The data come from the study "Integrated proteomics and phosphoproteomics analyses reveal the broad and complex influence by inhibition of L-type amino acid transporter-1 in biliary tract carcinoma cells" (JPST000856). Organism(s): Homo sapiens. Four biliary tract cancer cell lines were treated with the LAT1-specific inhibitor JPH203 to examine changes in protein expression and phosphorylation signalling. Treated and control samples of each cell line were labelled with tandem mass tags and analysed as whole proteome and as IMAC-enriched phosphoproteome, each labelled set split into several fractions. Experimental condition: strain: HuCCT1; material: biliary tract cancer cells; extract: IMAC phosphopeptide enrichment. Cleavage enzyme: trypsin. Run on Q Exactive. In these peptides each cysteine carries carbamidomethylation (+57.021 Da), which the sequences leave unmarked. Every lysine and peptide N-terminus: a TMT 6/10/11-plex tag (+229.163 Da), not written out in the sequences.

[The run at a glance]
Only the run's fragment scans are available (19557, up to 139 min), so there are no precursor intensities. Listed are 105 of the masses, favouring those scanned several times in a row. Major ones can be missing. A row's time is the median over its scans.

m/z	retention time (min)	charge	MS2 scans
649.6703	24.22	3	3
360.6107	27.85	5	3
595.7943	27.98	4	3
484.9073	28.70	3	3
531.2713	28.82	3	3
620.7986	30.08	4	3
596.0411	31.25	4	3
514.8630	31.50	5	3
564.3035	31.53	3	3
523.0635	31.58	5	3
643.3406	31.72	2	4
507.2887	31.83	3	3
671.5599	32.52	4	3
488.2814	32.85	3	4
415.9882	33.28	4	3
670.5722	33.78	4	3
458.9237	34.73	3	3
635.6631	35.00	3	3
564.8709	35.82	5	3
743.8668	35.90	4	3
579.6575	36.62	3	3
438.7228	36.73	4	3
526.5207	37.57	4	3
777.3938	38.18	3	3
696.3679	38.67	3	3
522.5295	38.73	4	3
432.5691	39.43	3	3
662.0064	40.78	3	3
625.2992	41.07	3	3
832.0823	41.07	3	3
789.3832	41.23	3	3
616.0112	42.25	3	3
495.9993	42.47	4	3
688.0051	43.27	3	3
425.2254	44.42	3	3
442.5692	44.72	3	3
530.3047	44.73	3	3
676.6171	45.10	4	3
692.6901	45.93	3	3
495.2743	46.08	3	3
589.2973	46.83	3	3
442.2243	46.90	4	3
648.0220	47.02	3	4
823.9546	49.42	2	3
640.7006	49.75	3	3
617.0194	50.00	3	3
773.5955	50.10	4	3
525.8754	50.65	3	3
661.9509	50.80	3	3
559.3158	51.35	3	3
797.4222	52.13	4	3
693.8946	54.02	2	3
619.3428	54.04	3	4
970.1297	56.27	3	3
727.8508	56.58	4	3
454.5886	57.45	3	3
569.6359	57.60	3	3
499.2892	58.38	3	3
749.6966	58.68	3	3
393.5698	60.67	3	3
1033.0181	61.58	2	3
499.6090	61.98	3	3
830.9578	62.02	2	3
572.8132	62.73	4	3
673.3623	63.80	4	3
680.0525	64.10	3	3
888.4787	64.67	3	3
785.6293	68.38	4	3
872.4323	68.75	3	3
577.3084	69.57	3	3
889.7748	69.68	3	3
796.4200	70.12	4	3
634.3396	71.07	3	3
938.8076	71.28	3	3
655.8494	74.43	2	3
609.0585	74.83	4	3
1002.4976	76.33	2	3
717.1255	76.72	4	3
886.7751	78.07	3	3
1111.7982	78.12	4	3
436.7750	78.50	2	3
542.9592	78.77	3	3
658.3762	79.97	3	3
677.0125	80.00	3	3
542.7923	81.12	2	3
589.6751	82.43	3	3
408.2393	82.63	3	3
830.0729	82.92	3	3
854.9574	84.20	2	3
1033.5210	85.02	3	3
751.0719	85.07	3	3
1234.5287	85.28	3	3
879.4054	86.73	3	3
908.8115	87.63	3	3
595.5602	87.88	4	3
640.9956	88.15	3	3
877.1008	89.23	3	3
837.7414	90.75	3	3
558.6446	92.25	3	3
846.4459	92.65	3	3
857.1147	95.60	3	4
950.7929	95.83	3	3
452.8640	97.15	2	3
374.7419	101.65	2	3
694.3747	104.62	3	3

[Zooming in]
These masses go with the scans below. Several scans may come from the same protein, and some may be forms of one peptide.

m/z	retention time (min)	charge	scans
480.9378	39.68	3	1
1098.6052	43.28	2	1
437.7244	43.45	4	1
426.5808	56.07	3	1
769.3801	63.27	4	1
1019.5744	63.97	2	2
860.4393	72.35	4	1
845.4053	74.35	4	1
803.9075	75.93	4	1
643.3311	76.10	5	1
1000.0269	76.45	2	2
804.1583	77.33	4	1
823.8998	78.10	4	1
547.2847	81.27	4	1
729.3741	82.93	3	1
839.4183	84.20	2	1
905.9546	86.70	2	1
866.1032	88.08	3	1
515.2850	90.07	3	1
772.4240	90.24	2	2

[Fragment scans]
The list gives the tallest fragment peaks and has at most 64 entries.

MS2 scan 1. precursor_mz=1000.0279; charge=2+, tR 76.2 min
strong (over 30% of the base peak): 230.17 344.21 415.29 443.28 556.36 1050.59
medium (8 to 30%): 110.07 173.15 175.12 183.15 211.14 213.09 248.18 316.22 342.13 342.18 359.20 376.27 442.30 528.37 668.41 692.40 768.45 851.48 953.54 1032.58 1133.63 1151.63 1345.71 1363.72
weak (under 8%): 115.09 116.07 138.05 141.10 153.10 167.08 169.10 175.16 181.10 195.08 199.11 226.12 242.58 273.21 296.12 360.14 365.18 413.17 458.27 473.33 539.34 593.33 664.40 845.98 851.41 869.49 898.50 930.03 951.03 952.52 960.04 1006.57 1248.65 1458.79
Marked peaks: 175.12 = y1, 359.20 = y3, 458.27 = y4, 668.41 = y6, 953.54 = y9, 1050.59 = y10, 344.21 = b1, 443.28 = b2, 556.36 = b3, 768.45 = b5, 342.18 = y3-NH3, 1032.58 = y10-H2O, 1133.63 = y11-H3PO4, 1248.65 = y12-H3PO4, 1345.71 = y13-H3PO4, 1458.79 = y14-H3PO4, 539.34 = b3-NH3, 851.48 = b6-H3PO4, 316.22 = a1, 415.29 = a2, 528.37 = a3, 951.03 = parent-H3PO4²⁺, 181.10 = internal-TP-H2O, 183.15 = internal-IP-CO, 199.11 = internal-TP, 211.14 = internal-IP, 213.09 = internal-PD, 593.33 = internal-PPSTPL, 230.17 = whole tag
What it could be:
  NVIPDT[Phospho]PPSTPLVPSR | confident, 98%
From: A-kinase anchor protein 11 (AKAP11, Q9UKA4)

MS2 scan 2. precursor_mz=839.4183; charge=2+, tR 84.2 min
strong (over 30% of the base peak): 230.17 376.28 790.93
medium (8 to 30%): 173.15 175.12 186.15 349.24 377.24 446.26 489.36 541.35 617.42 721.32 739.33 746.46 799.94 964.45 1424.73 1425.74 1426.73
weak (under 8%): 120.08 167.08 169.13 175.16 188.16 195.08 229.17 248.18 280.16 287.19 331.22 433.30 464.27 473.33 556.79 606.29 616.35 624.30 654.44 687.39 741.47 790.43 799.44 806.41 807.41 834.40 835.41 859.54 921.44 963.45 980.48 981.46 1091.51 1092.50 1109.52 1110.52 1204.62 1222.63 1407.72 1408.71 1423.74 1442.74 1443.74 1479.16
Marked peaks: 376.28 = y1, 489.36 = y2, 617.42 = y3, 746.46 = y4, 859.54 = y5, 377.24 = b1, 446.26 = b2-H3PO4, 606.29 = b3-H3PO4, 721.32 = b4-H3PO4, 834.40 = b5-H3PO4, 963.45 = b6-H3PO4, 1091.51 = b7-H3PO4, 349.24 = a1, 790.43 = parent-H3PO4²⁺, 120.08 = Imm-F, 230.17 = whole tag, 835.41 = b5-H3PO4 13C, 1092.50 = b7-H3PO4 13C
What it could be:
  FS[Phospho]CDIEQLK | confident, 99%
From: SPATS2-like protein (SPATS2L, Q9NUQ6)

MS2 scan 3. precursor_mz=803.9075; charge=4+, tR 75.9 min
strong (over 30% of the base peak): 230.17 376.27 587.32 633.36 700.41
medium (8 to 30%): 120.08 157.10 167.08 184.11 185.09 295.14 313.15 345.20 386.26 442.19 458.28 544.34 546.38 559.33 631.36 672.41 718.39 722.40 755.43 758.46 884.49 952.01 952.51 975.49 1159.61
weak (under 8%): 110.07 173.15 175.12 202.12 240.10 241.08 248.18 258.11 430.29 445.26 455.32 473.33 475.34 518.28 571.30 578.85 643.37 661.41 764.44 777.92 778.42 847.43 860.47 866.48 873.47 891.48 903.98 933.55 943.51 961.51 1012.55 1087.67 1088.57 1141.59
Marked peaks: 376.27 = y1, 633.36 = y3, 1087.67 = y5, 544.34 = y5²⁺, 345.20 = b1, 458.28 = b2, 587.32 = b3, 700.41 = b4, 884.49 = b6, 1012.55 = b7, 1141.59 = b8, 578.85 = y6-H3PO4²⁺, 643.37 = y7-H3PO4²⁺, 722.40 = y9-H3PO4²⁺, 952.01 = y13-H3PO4²⁺, 866.48 = b6-H2O, 430.29 = a2, 559.33 = a3, 672.41 = a4, 157.10 = internal-PS-CO, 167.08 = internal-PS-H2O, 185.09 = internal-PS, 240.10 = internal-QE-H2O, 258.11 = internal-QE, 295.14 = internal-PSQ-H2O, 313.15 = internal-PSQ, 442.19 = internal-PSQE, 455.32 = internal-PK, 120.08 = Imm-F, 230.17 = whole tag, 952.51 = y13-H3PO4²⁺ 13C
What it could be:
  DLELPSQEAPSFQGTES[Phospho]PKPCK | confident, 99%
From: Inactive rhomboid protein 2 (RHBDF2, Q6PJF5)

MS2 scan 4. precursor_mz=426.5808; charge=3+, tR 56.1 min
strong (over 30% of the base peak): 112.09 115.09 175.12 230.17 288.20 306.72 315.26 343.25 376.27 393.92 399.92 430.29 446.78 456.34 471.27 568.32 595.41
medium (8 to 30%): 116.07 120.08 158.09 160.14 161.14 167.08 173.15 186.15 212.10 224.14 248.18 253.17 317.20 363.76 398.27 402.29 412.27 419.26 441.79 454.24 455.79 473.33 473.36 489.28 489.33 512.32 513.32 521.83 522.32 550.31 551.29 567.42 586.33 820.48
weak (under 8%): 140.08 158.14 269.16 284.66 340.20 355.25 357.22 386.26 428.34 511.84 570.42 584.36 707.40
Marked peaks: 175.12 = y1, 288.20 = y2, 343.25 = b1, 456.34 = b2, 306.72 = b3²⁺, 355.25 = b4²⁺, 412.27 = b5²⁺, 158.09 = y1-NH3, 357.22 = y3-H3PO4, 471.27 = y4-H3PO4, 568.32 = y5-H3PO4, 284.66 = y5-H3PO4²⁺, 419.26 = y7-H3PO4²⁺, 595.41 = b3-NH3, 446.78 = b6-H3PO4²⁺, 315.26 = a1, 428.34 = a2, 393.92 = parent-H3PO4³⁺, 212.10 = internal-PN, 112.09 = Imm-R-NH3, 230.17 = whole tag
What it could be:
  LLRPNS[Phospho]LR | confident, 99%
From: MAP kinase-activating death domain protein (MADD, Q8WXG6)

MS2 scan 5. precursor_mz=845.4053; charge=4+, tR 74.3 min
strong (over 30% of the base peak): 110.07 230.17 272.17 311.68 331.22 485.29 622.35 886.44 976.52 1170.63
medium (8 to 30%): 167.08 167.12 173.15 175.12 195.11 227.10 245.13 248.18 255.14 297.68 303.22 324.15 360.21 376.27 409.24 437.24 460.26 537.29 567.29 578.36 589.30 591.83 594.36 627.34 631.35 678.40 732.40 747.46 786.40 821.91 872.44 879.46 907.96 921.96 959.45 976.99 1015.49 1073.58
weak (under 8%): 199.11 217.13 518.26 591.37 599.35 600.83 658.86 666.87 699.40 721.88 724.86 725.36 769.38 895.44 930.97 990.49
Marked peaks: 175.12 = y1, 272.17 = y2, 631.35 = y5, 732.40 = y6, 879.46 = y7, 976.52 = y8, 1073.58 = y9, 537.29 = y9²⁺, 1170.63 = y10, 331.22 = b1, 460.26 = b2, 589.30 = b3, 959.45 = b7, 658.86 = b8²⁺, 255.14 = y2-NH3, 721.88 = b10-H3PO4²⁺, 786.40 = b11-H3PO4²⁺, 821.91 = b12-H3PO4²⁺, 886.44 = b13-H3PO4²⁺, 921.96 = b14-H3PO4²⁺, 990.49 = b15-H3PO4²⁺, 303.22 = a1, 167.12 = internal-PP-CO, 195.11 = internal-PP, 199.11 = internal-TP, 217.13 = internal-PF-CO, 227.10 = internal-EP, 245.13 = internal-PF, 110.07 = Imm-H, 230.17 = whole tag
What it could be:
  TEEPASDKGS[Phospho]EAEAHMPPPFTPYVPR | confident, 98%
From: Mechanosensitive cation channel TMEM63A (TMEM63A, O94886)

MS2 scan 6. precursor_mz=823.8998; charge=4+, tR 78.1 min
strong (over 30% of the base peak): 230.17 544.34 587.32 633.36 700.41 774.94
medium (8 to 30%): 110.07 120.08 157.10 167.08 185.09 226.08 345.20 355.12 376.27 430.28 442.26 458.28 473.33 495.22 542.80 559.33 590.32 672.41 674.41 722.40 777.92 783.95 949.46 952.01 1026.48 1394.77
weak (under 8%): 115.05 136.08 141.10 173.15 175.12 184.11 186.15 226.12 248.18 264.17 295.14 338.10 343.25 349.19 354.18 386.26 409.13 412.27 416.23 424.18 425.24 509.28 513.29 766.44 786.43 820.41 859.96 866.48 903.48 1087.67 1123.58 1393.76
Relative to scan 3, this peptide measures about 79.97 Da heavier. The peaks in common include scan 3's b1, b2, b3, b4, y1, y3, y5 and y5²⁺.
Marked peaks: 376.27 = y1, 633.36 = y3, 1087.67 = y5, 544.34 = y5²⁺, 345.20 = b1, 458.28 = b2, 587.32 = b3, 700.41 = b4, 722.40 = y9-H3PO4²⁺, 786.43 = y10-H3PO4²⁺, 859.96 = y11-H3PO4²⁺, 903.48 = y12-H3PO4²⁺, 952.01 = y13-H3PO4²⁺, 866.48 = b6-H3PO4, 1123.58 = b8-H3PO4, 430.28 = a2, 559.33 = a3, 672.41 = a4, 157.10 = internal-PS-CO, 167.08 = internal-PS-H2O, 185.09 = internal-PS, 120.08 = Imm-F, 230.17 = whole tag
What it could be:
  DLELPS[Phospho]QEAPSFQGTES[Phospho]PKPCK | likely, 70%
  DLELPS[Phospho]QEAPSFQGT[Phospho]ESPKPCK | unlikely, 30%
From: Inactive rhomboid protein 2 (RHBDF2, Q6PJF5)

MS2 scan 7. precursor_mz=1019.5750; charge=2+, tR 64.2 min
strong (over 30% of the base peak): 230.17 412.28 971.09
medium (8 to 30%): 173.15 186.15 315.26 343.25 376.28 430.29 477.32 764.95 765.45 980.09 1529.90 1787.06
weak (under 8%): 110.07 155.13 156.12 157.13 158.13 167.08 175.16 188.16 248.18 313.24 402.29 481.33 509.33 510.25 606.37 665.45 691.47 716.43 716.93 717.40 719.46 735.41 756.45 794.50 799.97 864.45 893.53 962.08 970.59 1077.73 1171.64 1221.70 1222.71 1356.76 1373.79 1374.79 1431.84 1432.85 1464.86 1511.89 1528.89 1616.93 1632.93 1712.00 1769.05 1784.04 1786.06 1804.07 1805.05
Marked peaks: 376.28 = y1, 477.32 = y2, 606.37 = y3, 735.41 = y4, 864.45 = y5, 1221.70 = y6, 1431.84 = y8, 716.43 = y8²⁺, 1528.89 = y9, 764.95 = y9²⁺, 343.25 = b1, 510.25 = b2, 717.40 = y4-H2O, 1511.89 = y9-NH3, 412.28 = b2-H3PO4, 509.33 = b3-H3PO4, 719.46 = b5-H3PO4, 315.26 = a1, 970.59 = parent-H3PO4²⁺, 665.45 = internal-PPIK, 794.50 = internal-PPIKE, 230.17 = whole tag, 716.93 = y8²⁺ 13C, 1222.71 = y6 13C, 1432.85 = y8 13C
What it could be:
  IS[Phospho]PPIKEEETK | confident, 99%
From: Zinc finger CCCH domain-containing protein 14 (ZC3H14, Q6PJT7)

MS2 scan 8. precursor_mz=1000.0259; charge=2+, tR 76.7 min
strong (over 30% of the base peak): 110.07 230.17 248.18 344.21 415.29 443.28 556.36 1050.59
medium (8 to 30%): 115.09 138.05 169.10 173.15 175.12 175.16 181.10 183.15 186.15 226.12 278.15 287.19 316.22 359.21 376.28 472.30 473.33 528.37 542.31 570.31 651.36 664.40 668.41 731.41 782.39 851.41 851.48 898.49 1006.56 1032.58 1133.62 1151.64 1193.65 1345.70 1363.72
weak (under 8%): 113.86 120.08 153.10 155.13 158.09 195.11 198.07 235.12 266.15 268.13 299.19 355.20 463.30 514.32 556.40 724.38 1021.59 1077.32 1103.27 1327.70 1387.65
The same precursor as scan 1. Shared peaks include scan 1's b1, b2, b3, y1, y3, y6 and y10.
Marked peaks: 175.12 = y1, 359.21 = y3, 668.41 = y6, 1050.59 = y10, 344.21 = b1, 443.28 = b2, 556.36 = b3, 158.09 = y1-NH3, 1032.58 = y10-H2O, 1133.62 = y11-H3PO4, 1345.70 = y13-H3PO4, 851.48 = b6-H3PO4, 316.22 = a1, 415.29 = a2, 528.37 = a3, 195.11 = internal-PP, 230.17 = whole tag
What it could be:
  NVIPDT[Phospho]PPSTPLVPSR | confident, 98%
From: A-kinase anchor protein 11 (AKAP11, Q9UKA4)

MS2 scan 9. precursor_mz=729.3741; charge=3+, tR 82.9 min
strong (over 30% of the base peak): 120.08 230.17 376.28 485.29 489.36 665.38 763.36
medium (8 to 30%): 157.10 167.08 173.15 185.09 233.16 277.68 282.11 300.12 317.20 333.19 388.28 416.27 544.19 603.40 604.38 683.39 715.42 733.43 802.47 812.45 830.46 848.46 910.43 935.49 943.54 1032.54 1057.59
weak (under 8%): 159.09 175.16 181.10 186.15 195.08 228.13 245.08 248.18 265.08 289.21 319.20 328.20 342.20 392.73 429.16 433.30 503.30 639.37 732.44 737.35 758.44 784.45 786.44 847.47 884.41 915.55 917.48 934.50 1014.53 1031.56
Marked peaks: 376.28 = y1, 489.36 = y2, 603.40 = y3, 732.44 = y4, 847.47 = y5, 934.50 = y6, 1031.56 = y7, 317.20 = b1, 416.27 = b2, 715.42 = y4-NH3, 917.48 = y6-NH3, 1014.53 = y7-NH3, 485.29 = b3-H3PO4, 683.39 = b5-H3PO4, 763.36 = b5-H2O, 830.46 = b6-H3PO4, 910.43 = b6-H2O, 943.54 = b7-H3PO4, 1057.59 = b8-H3PO4, 289.21 = a1, 388.28 = a2, 157.10 = internal-PS-CO, 167.08 = internal-PS-H2O, 185.09 = internal-PS, 228.13 = internal-LN, 245.08 = internal-DE, 282.11 = internal-PSD-H2O, 300.12 = internal-PSD, 429.16 = internal-PSDE, 120.08 = Imm-F, 230.17 = whole tag
What it could be:
  SVS[Phospho]PTFLNPSDENLK | probable, 95%
From: A-kinase anchor protein 11 (AKAP11, Q9UKA4)

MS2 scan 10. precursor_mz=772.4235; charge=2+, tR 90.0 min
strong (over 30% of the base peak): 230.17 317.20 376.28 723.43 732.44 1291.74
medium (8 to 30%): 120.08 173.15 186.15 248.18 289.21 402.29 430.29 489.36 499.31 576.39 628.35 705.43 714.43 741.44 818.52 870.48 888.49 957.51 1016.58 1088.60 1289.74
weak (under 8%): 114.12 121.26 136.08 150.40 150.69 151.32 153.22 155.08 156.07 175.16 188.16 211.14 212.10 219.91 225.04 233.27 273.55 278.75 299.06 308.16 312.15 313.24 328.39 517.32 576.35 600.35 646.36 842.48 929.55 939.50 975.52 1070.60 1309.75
Marked peaks: 376.28 = y1, 489.36 = y2, 576.39 = y3, 705.43 = y4, 818.52 = y5, 317.20 = b1, 430.29 = b2, 929.55 = y6-H2O, 1016.58 = y7-H3PO4, 499.31 = b3-H3PO4, 628.35 = b4-H3PO4, 741.44 = b5-H3PO4, 870.48 = b6-H3PO4, 957.51 = b7-H3PO4, 1070.60 = b8-H3PO4, 289.21 = a1, 402.29 = a2, 723.43 = parent-H3PO4²⁺, 230.17 = whole tag
What it could be:
  SLS[Phospho]ELESLK | confident, 99%
From: Oxysterol-binding protein 1 (OSBP, P22059)

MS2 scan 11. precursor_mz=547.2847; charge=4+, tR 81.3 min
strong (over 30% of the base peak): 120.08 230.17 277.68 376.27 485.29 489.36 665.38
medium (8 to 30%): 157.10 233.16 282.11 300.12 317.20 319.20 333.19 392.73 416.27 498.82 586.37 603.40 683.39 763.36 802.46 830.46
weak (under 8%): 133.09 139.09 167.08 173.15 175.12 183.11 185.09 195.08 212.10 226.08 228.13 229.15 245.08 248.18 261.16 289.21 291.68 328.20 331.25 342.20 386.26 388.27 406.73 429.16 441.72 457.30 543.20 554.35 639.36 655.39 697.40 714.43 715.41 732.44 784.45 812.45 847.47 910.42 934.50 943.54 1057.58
Same neutral mass as scan 9, in a different charge state, but 2 min earlier. The peaks in common include that scan's b1, b2, y1, y2, y3, y4, y5 and y6.
Marked peaks: 376.27 = y1, 489.36 = y2, 603.40 = y3, 732.44 = y4, 847.47 = y5, 934.50 = y6, 317.20 = b1, 416.27 = b2, 586.37 = y3-NH3, 714.43 = y4-H2O, 715.41 = y4-NH3, 485.29 = b3-H3PO4, 683.39 = b5-H3PO4, 763.36 = b5-H2O, 830.46 = b6-H3PO4, 910.42 = b6-H2O, 943.54 = b7-H3PO4, 1057.58 = b8-H3PO4, 289.21 = a1, 388.27 = a2, 157.10 = internal-PS-CO, 167.08 = internal-PS-H2O, 185.09 = internal-PS, 212.10 = internal-NP, 228.13 = internal-LN, 233.16 = internal-FL-CO, 245.08 = internal-DE, 261.16 = internal-FL, 282.11 = internal-PSD-H2O, 300.12 = internal-PSD, 429.16 = internal-PSDE, 543.20 = internal-PSDEN, 120.08 = Imm-F, 230.17 = whole tag
What it could be:
  SVS[Phospho]PTFLNPSDENLK | confident, 99%
From: A-kinase anchor protein 11 (AKAP11, Q9UKA4)

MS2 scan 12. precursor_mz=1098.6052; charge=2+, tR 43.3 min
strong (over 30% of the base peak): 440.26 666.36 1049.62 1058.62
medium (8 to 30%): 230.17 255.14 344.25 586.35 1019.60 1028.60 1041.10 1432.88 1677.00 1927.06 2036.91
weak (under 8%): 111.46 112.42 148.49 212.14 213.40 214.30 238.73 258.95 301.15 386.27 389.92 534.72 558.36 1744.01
Marked peaks: 440.26 = y4, 666.36 = y6, 386.27 = b1, 586.35 = b3, 255.14 = y2-NH3, 1432.88 = b9-H3PO4, 558.36 = a3, 1049.62 = parent-H3PO4²⁺, 230.17 = whole tag
What it could be:
  RAEVLGHKT[Phospho]PEPAPR | probable, 90%
From: Septin-9 (SEPTIN9, Q9UHD8)

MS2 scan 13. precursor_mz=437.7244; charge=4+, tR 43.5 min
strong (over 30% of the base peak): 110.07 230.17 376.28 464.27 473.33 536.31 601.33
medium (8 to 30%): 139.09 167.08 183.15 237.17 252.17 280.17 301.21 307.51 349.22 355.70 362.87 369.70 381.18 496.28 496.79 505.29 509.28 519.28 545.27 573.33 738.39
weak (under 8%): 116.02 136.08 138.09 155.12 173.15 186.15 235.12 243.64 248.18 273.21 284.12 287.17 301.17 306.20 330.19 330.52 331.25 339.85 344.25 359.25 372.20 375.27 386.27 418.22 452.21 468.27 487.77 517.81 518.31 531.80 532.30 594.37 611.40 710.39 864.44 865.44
Marked peaks: 376.28 = y1, 536.31 = y2, 301.21 = b1, 464.27 = b2, 601.33 = b3, 301.17 = b3²⁺, 738.39 = b4, 369.70 = b4²⁺, 418.22 = b5²⁺, 359.25 = y1-NH3, 519.28 = y2-NH3, 509.28 = b7-H3PO4²⁺, 273.21 = a1, 573.33 = a3, 710.39 = a4, 235.12 = internal-HP, 110.07 = Imm-H, 136.08 = Imm-Y, 230.17 = whole tag
What it could be:
  AYHHPIS[Phospho]PCK | confident, 99%
From: Zinc finger CCCH domain-containing protein 14 (ZC3H14, Q6PJT7)

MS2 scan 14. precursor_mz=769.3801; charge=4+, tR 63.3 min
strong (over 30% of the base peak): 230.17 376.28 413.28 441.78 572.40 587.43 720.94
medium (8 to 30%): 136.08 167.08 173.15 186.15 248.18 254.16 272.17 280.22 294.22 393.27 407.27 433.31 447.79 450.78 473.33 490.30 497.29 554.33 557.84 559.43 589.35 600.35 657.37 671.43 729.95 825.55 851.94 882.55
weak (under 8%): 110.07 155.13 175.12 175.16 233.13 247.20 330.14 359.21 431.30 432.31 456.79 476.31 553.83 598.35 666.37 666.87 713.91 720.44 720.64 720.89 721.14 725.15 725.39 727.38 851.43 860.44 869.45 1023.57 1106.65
Marked peaks: 376.28 = y1, 572.40 = y3, 825.55 = y5, 413.28 = y5²⁺, 587.43 = b1, 294.22 = b1²⁺, 407.27 = b3²⁺, 447.79 = y6-H3PO4²⁺, 1106.65 = y8-H3PO4, 553.83 = y8-H3PO4²⁺, 589.35 = y9-H3PO4²⁺, 882.55 = b4-H3PO4, 441.78 = b4-H3PO4²⁺, 490.30 = b5-H3PO4²⁺, 600.35 = b7-H3PO4²⁺, 657.37 = b8-H3PO4²⁺, 713.91 = b9-H3PO4²⁺, 851.43 = b11-H3PO4²⁺, 559.43 = a1, 254.16 = internal-PR, 136.08 = Imm-Y, 230.17 = whole tag, 554.33 = y8-H3PO4²⁺ 13C, 851.94 = b11-H3PO4²⁺ 13C
What it could be:
  KPES[Phospho]PYGNLCDAPDS[Phospho]PRPVK | confident, 99%
From: A-kinase anchor protein 11 (AKAP11, Q9UKA4)

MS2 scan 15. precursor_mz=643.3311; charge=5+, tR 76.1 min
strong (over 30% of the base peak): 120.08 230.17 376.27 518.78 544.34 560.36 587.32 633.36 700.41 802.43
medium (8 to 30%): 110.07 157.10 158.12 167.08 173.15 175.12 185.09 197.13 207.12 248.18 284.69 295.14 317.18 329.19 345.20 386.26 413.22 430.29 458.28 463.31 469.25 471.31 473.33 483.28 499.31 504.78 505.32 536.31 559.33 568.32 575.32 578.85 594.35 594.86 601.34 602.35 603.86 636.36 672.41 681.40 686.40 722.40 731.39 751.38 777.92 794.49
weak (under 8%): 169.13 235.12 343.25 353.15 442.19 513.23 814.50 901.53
The same neutral mass as scan 3, in a different charge state and at about the same time. The peaks in common include scan 3's b1, b2, b3, b4, y1, y3 and y5²⁺.
Marked peaks: 376.27 = y1, 536.31 = y2, 633.36 = y3, 317.18 = y3²⁺, 544.34 = y5²⁺, 345.20 = b1, 458.28 = b2, 587.32 = b3, 700.41 = b4, 578.85 = y6-H3PO4²⁺, 722.40 = y9-H3PO4²⁺, 430.29 = a2, 559.33 = a3, 672.41 = a4, 157.10 = internal-PS-CO, 167.08 = internal-PS-H2O, 185.09 = internal-PS, 442.19 = internal-PSQE, 513.23 = internal-PSQEA, 120.08 = Imm-F, 230.17 = whole tag
What it could be:
  DLELPSQEAPSFQGTES[Phospho]PKPCK | probable, 85%
From: Inactive rhomboid protein 2 (RHBDF2, Q6PJF5)

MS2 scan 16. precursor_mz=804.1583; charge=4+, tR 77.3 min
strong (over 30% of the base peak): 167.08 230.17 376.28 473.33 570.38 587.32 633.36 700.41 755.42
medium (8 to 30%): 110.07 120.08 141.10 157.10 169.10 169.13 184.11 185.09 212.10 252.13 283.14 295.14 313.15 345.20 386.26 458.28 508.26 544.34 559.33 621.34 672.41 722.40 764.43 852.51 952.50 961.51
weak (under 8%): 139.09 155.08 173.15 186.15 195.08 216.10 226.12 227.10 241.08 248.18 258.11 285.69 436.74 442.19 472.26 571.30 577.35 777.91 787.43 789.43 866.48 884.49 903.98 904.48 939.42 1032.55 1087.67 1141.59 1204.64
Marked peaks: 376.28 = y1, 633.36 = y3, 1087.67 = y5, 544.34 = y5²⁺, 345.20 = b1, 458.28 = b2, 587.32 = b3, 700.41 = b4, 884.49 = b6, 1141.59 = b8, 722.40 = y9-H3PO4²⁺, 866.48 = b6-H2O, 559.33 = a3, 672.41 = a4, 295.14 = internal-PSQ-H2O, 313.15 = internal-PSQ, 442.19 = internal-PSQE, 120.08 = Imm-F, 230.17 = whole tag
What it could be:
  DLELPSQEAPSFQGTES[Phospho]PKPCK selected as M+1 | possible, 60%
  DLELPSQEAPSFQGT[Phospho]ESPKPCK selected as M+1 | unlikely, 15%
  DLELPSQEAPSFQ[Deamidated]GT[Phospho]ESPKPCK | unlikely, 10%
From: Inactive rhomboid protein 2 (RHBDF2, Q6PJF5)

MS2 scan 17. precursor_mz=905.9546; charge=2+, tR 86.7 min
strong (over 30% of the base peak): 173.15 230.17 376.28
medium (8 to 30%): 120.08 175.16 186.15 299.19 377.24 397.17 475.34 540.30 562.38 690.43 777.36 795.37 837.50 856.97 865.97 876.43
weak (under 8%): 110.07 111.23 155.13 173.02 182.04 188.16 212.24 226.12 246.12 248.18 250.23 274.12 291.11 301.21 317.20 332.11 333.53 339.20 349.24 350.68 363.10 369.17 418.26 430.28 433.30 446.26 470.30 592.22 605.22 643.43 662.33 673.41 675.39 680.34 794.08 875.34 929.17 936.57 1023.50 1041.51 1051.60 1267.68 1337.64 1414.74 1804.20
Marked peaks: 376.28 = y1, 475.34 = y2, 562.38 = y3, 690.43 = y4, 837.50 = y5, 936.57 = y6, 1051.60 = y7, 1267.68 = y9, 1414.74 = y10, 397.17 = b1, 875.34 = b5, 673.41 = y4-NH3, 446.26 = b2-H3PO4, 662.33 = b4-H3PO4, 777.36 = b5-H3PO4, 876.43 = b6-H3PO4, 1023.50 = b7-H3PO4, 369.17 = a1, 856.97 = parent-H3PO4²⁺, 332.11 = internal-SED, 120.08 = Imm-F, 230.17 = whole tag
What it could be:
  S[Phospho]FSEDVFQSVK | confident, 99%
From: A-kinase anchor protein 11 (AKAP11, Q9UKA4)

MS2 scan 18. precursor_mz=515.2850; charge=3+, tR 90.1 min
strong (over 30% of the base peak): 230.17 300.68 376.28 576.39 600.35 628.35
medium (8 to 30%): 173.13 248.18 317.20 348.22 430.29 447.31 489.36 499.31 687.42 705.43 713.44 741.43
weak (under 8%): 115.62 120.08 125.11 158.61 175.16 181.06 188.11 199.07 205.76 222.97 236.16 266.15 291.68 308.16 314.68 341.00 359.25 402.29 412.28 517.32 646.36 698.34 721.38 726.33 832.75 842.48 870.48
The same neutral mass as scan 10, in a different charge state and at about the same time. Shared peaks include that scan's b1, b2, y1, y2, y3 and y4.
Marked peaks: 376.28 = y1, 489.36 = y2, 576.39 = y3, 705.43 = y4, 317.20 = b1, 430.29 = b2, 726.33 = b4, 359.25 = y1-NH3, 687.42 = y4-H2O, 412.28 = b2-H2O, 499.31 = b3-H3PO4, 628.35 = b4-H3PO4, 741.43 = b5-H3PO4, 870.48 = b6-H3PO4, 402.29 = a2, 698.34 = a4, 230.17 = whole tag
What it could be:
  SLS[Phospho]ELESLK | confident, 99%
From: Oxysterol-binding protein 1 (OSBP, P22059)

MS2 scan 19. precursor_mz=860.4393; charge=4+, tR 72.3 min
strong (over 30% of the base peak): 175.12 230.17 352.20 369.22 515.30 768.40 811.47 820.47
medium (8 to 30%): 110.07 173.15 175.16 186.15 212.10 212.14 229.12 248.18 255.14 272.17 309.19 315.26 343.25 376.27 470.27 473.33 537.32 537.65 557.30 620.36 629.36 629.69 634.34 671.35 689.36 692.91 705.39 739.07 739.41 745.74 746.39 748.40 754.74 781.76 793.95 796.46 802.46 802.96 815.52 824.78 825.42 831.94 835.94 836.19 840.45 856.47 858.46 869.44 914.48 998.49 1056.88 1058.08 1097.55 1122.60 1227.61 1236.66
Marked peaks: 175.12 = y1, 272.17 = y2, 369.22 = y3, 470.27 = y4, 557.30 = y5, 671.35 = y6, 768.40 = y7, 869.44 = y8, 998.49 = y9, 1097.55 = y10, 343.25 = b1, 515.30 = b3, 689.36 = b5, 746.39 = b6, 914.48 = b8, 692.91 = b10²⁺, 255.14 = y2-NH3, 352.20 = y3-NH3, 825.42 = b7-H2O, 315.26 = a1, 212.10 = internal-PN, 229.12 = internal-EV, 230.17 = whole tag
What it could be:
  LGDSSGPALKRS[Phospho]FEVEEVETPNSTPPR selected as M+1 | confident, 99%
From: Septin-9 (SEPTIN9, Q9UHD8)

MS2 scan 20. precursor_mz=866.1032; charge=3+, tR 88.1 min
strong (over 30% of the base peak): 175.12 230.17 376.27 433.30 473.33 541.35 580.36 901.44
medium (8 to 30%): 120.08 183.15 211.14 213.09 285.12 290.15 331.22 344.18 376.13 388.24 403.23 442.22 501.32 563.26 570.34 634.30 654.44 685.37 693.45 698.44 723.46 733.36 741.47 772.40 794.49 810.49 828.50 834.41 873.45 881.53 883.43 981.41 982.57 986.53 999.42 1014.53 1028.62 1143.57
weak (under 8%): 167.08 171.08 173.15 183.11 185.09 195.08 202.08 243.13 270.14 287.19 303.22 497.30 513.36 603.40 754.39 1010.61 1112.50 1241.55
Marked peaks: 376.27 = y1, 433.30 = y2, 580.36 = y3, 693.45 = y4, 794.49 = y5, 881.53 = y6, 982.57 = y7, 287.19 = b1, 388.24 = b2, 501.32 = b3, 999.42 = b7, 1112.50 = b8, 1241.55 = b9, 570.34 = b4-H3PO4, 685.37 = b5-H3PO4, 772.40 = b6-H3PO4, 901.44 = b7-H3PO4, 981.41 = b7-H2O, 1014.53 = b8-H3PO4, 1143.57 = b9-H3PO4, 473.33 = a3, 202.08 = internal-NS, 243.13 = internal-EI, 344.18 = internal-IET, 120.08 = Imm-F, 230.17 = whole tag
What it could be:
  GTLS[Phospho]DSEIETNSATSTIFGK | probable, 85%
From: MAP kinase-activating death domain protein (MADD, Q8WXG6)

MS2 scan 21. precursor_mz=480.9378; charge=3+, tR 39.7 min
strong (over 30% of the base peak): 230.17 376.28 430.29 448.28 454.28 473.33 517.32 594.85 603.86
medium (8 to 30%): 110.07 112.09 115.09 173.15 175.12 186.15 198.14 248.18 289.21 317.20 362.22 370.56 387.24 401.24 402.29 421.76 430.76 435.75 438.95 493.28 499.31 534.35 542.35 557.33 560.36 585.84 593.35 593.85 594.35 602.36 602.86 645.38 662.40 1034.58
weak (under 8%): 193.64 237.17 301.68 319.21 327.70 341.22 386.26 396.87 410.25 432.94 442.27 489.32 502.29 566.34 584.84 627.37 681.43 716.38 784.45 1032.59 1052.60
Marked peaks: 376.28 = y1, 473.33 = y2, 237.17 = y2²⁺, 317.20 = b1, 430.29 = b2, 517.32 = b3, 645.38 = b4, 401.24 = b5²⁺, 542.35 = y3-H3PO4, 499.31 = b3-H2O, 627.37 = b4-H2O, 784.45 = b5-NH3, 435.75 = b6-H3PO4²⁺, 289.21 = a1, 402.29 = a2, 489.32 = a3, 448.28 = parent-H3PO4³⁺, 112.09 = Imm-R-NH3, 230.17 = whole tag
What it could be:
  SLSQRS[Phospho]PK | confident, 99%
From: Septin-9 (SEPTIN9, Q9UHD8)

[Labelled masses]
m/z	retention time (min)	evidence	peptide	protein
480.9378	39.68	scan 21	SLSQRS[Phospho]PK	SEPTIN9
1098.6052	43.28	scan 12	RAEVLGHKT[Phospho]PEPAPR	SEPTIN9
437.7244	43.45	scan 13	AYHHPIS[Phospho]PCK	ZC3H14
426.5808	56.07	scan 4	LLRPNS[Phospho]LR	MADD
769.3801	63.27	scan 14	KPES[Phospho]PYGNLCDAPDS[Phospho]PRPVK	AKAP11
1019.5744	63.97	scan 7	IS[Phospho]PPIKEEETK	ZC3H14
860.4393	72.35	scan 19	LGDSSGPALKRS[Phospho]FEVEEVETPNSTPPR selected as M+1	SEPTIN9
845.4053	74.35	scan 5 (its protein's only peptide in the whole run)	TEEPASDKGS[Phospho]EAEAHMPPPFTPYVPR	TMEM63A (rests on one peptide)
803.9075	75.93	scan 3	DLELPSQEAPSFQGTES[Phospho]PKPCK	RHBDF2
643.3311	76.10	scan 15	DLELPSQEAPSFQGTES[Phospho]PKPCK	RHBDF2
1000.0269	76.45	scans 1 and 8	NVIPDT[Phospho]PPSTPLVPSR	AKAP11
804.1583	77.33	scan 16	DLELPSQEAPSFQGTES[Phospho]PKPCK selected as M+1 (modification uncertain)	RHBDF2
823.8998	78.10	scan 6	DLELPS[Phospho]QEAPSFQGTES[Phospho]PKPCK (site uncertain)	RHBDF2
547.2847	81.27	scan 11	SVS[Phospho]PTFLNPSDENLK	AKAP11
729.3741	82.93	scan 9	SVS[Phospho]PTFLNPSDENLK	AKAP11
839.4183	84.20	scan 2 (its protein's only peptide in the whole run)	FS[Phospho]CDIEQLK	SPATS2L (rests on one peptide)
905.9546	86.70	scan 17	S[Phospho]FSEDVFQSVK	AKAP11
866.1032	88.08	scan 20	GTLS[Phospho]DSEIETNSATSTIFGK	MADD
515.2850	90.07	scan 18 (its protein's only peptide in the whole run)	SLS[Phospho]ELESLK	OSBP (rests on one peptide)
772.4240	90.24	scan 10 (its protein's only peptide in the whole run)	SLS[Phospho]ELESLK	OSBP (rests on one peptide)

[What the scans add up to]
- Scans 1, 8, 9, 11, 14 and 17: 4 peptides of A-kinase anchor protein 11 (AKAP11, Q9UKA4). These scans cover residues 18-28, 419-438, 1095-1110 and 1240-1254 of its 1901 residues.
- Scans 4 and 20: 2 peptides of MAP kinase-activating death domain protein (MADD, Q8WXG6). These scans cover residues 808-815 and 1236-1255 of its 1647 residues.
- Scans 7 and 13: 2 peptides of Zinc finger CCCH domain-containing protein 14 (ZC3H14, Q6PJT7). These scans cover residues 408-418 and 614-623 of its 736 residues.
- Scans 12, 19 and 21: 3 peptides of Septin-9 (SEPTIN9, Q9UHD8). These scans cover residues 19-45, 80-87 and 134-148 of its 586 residues.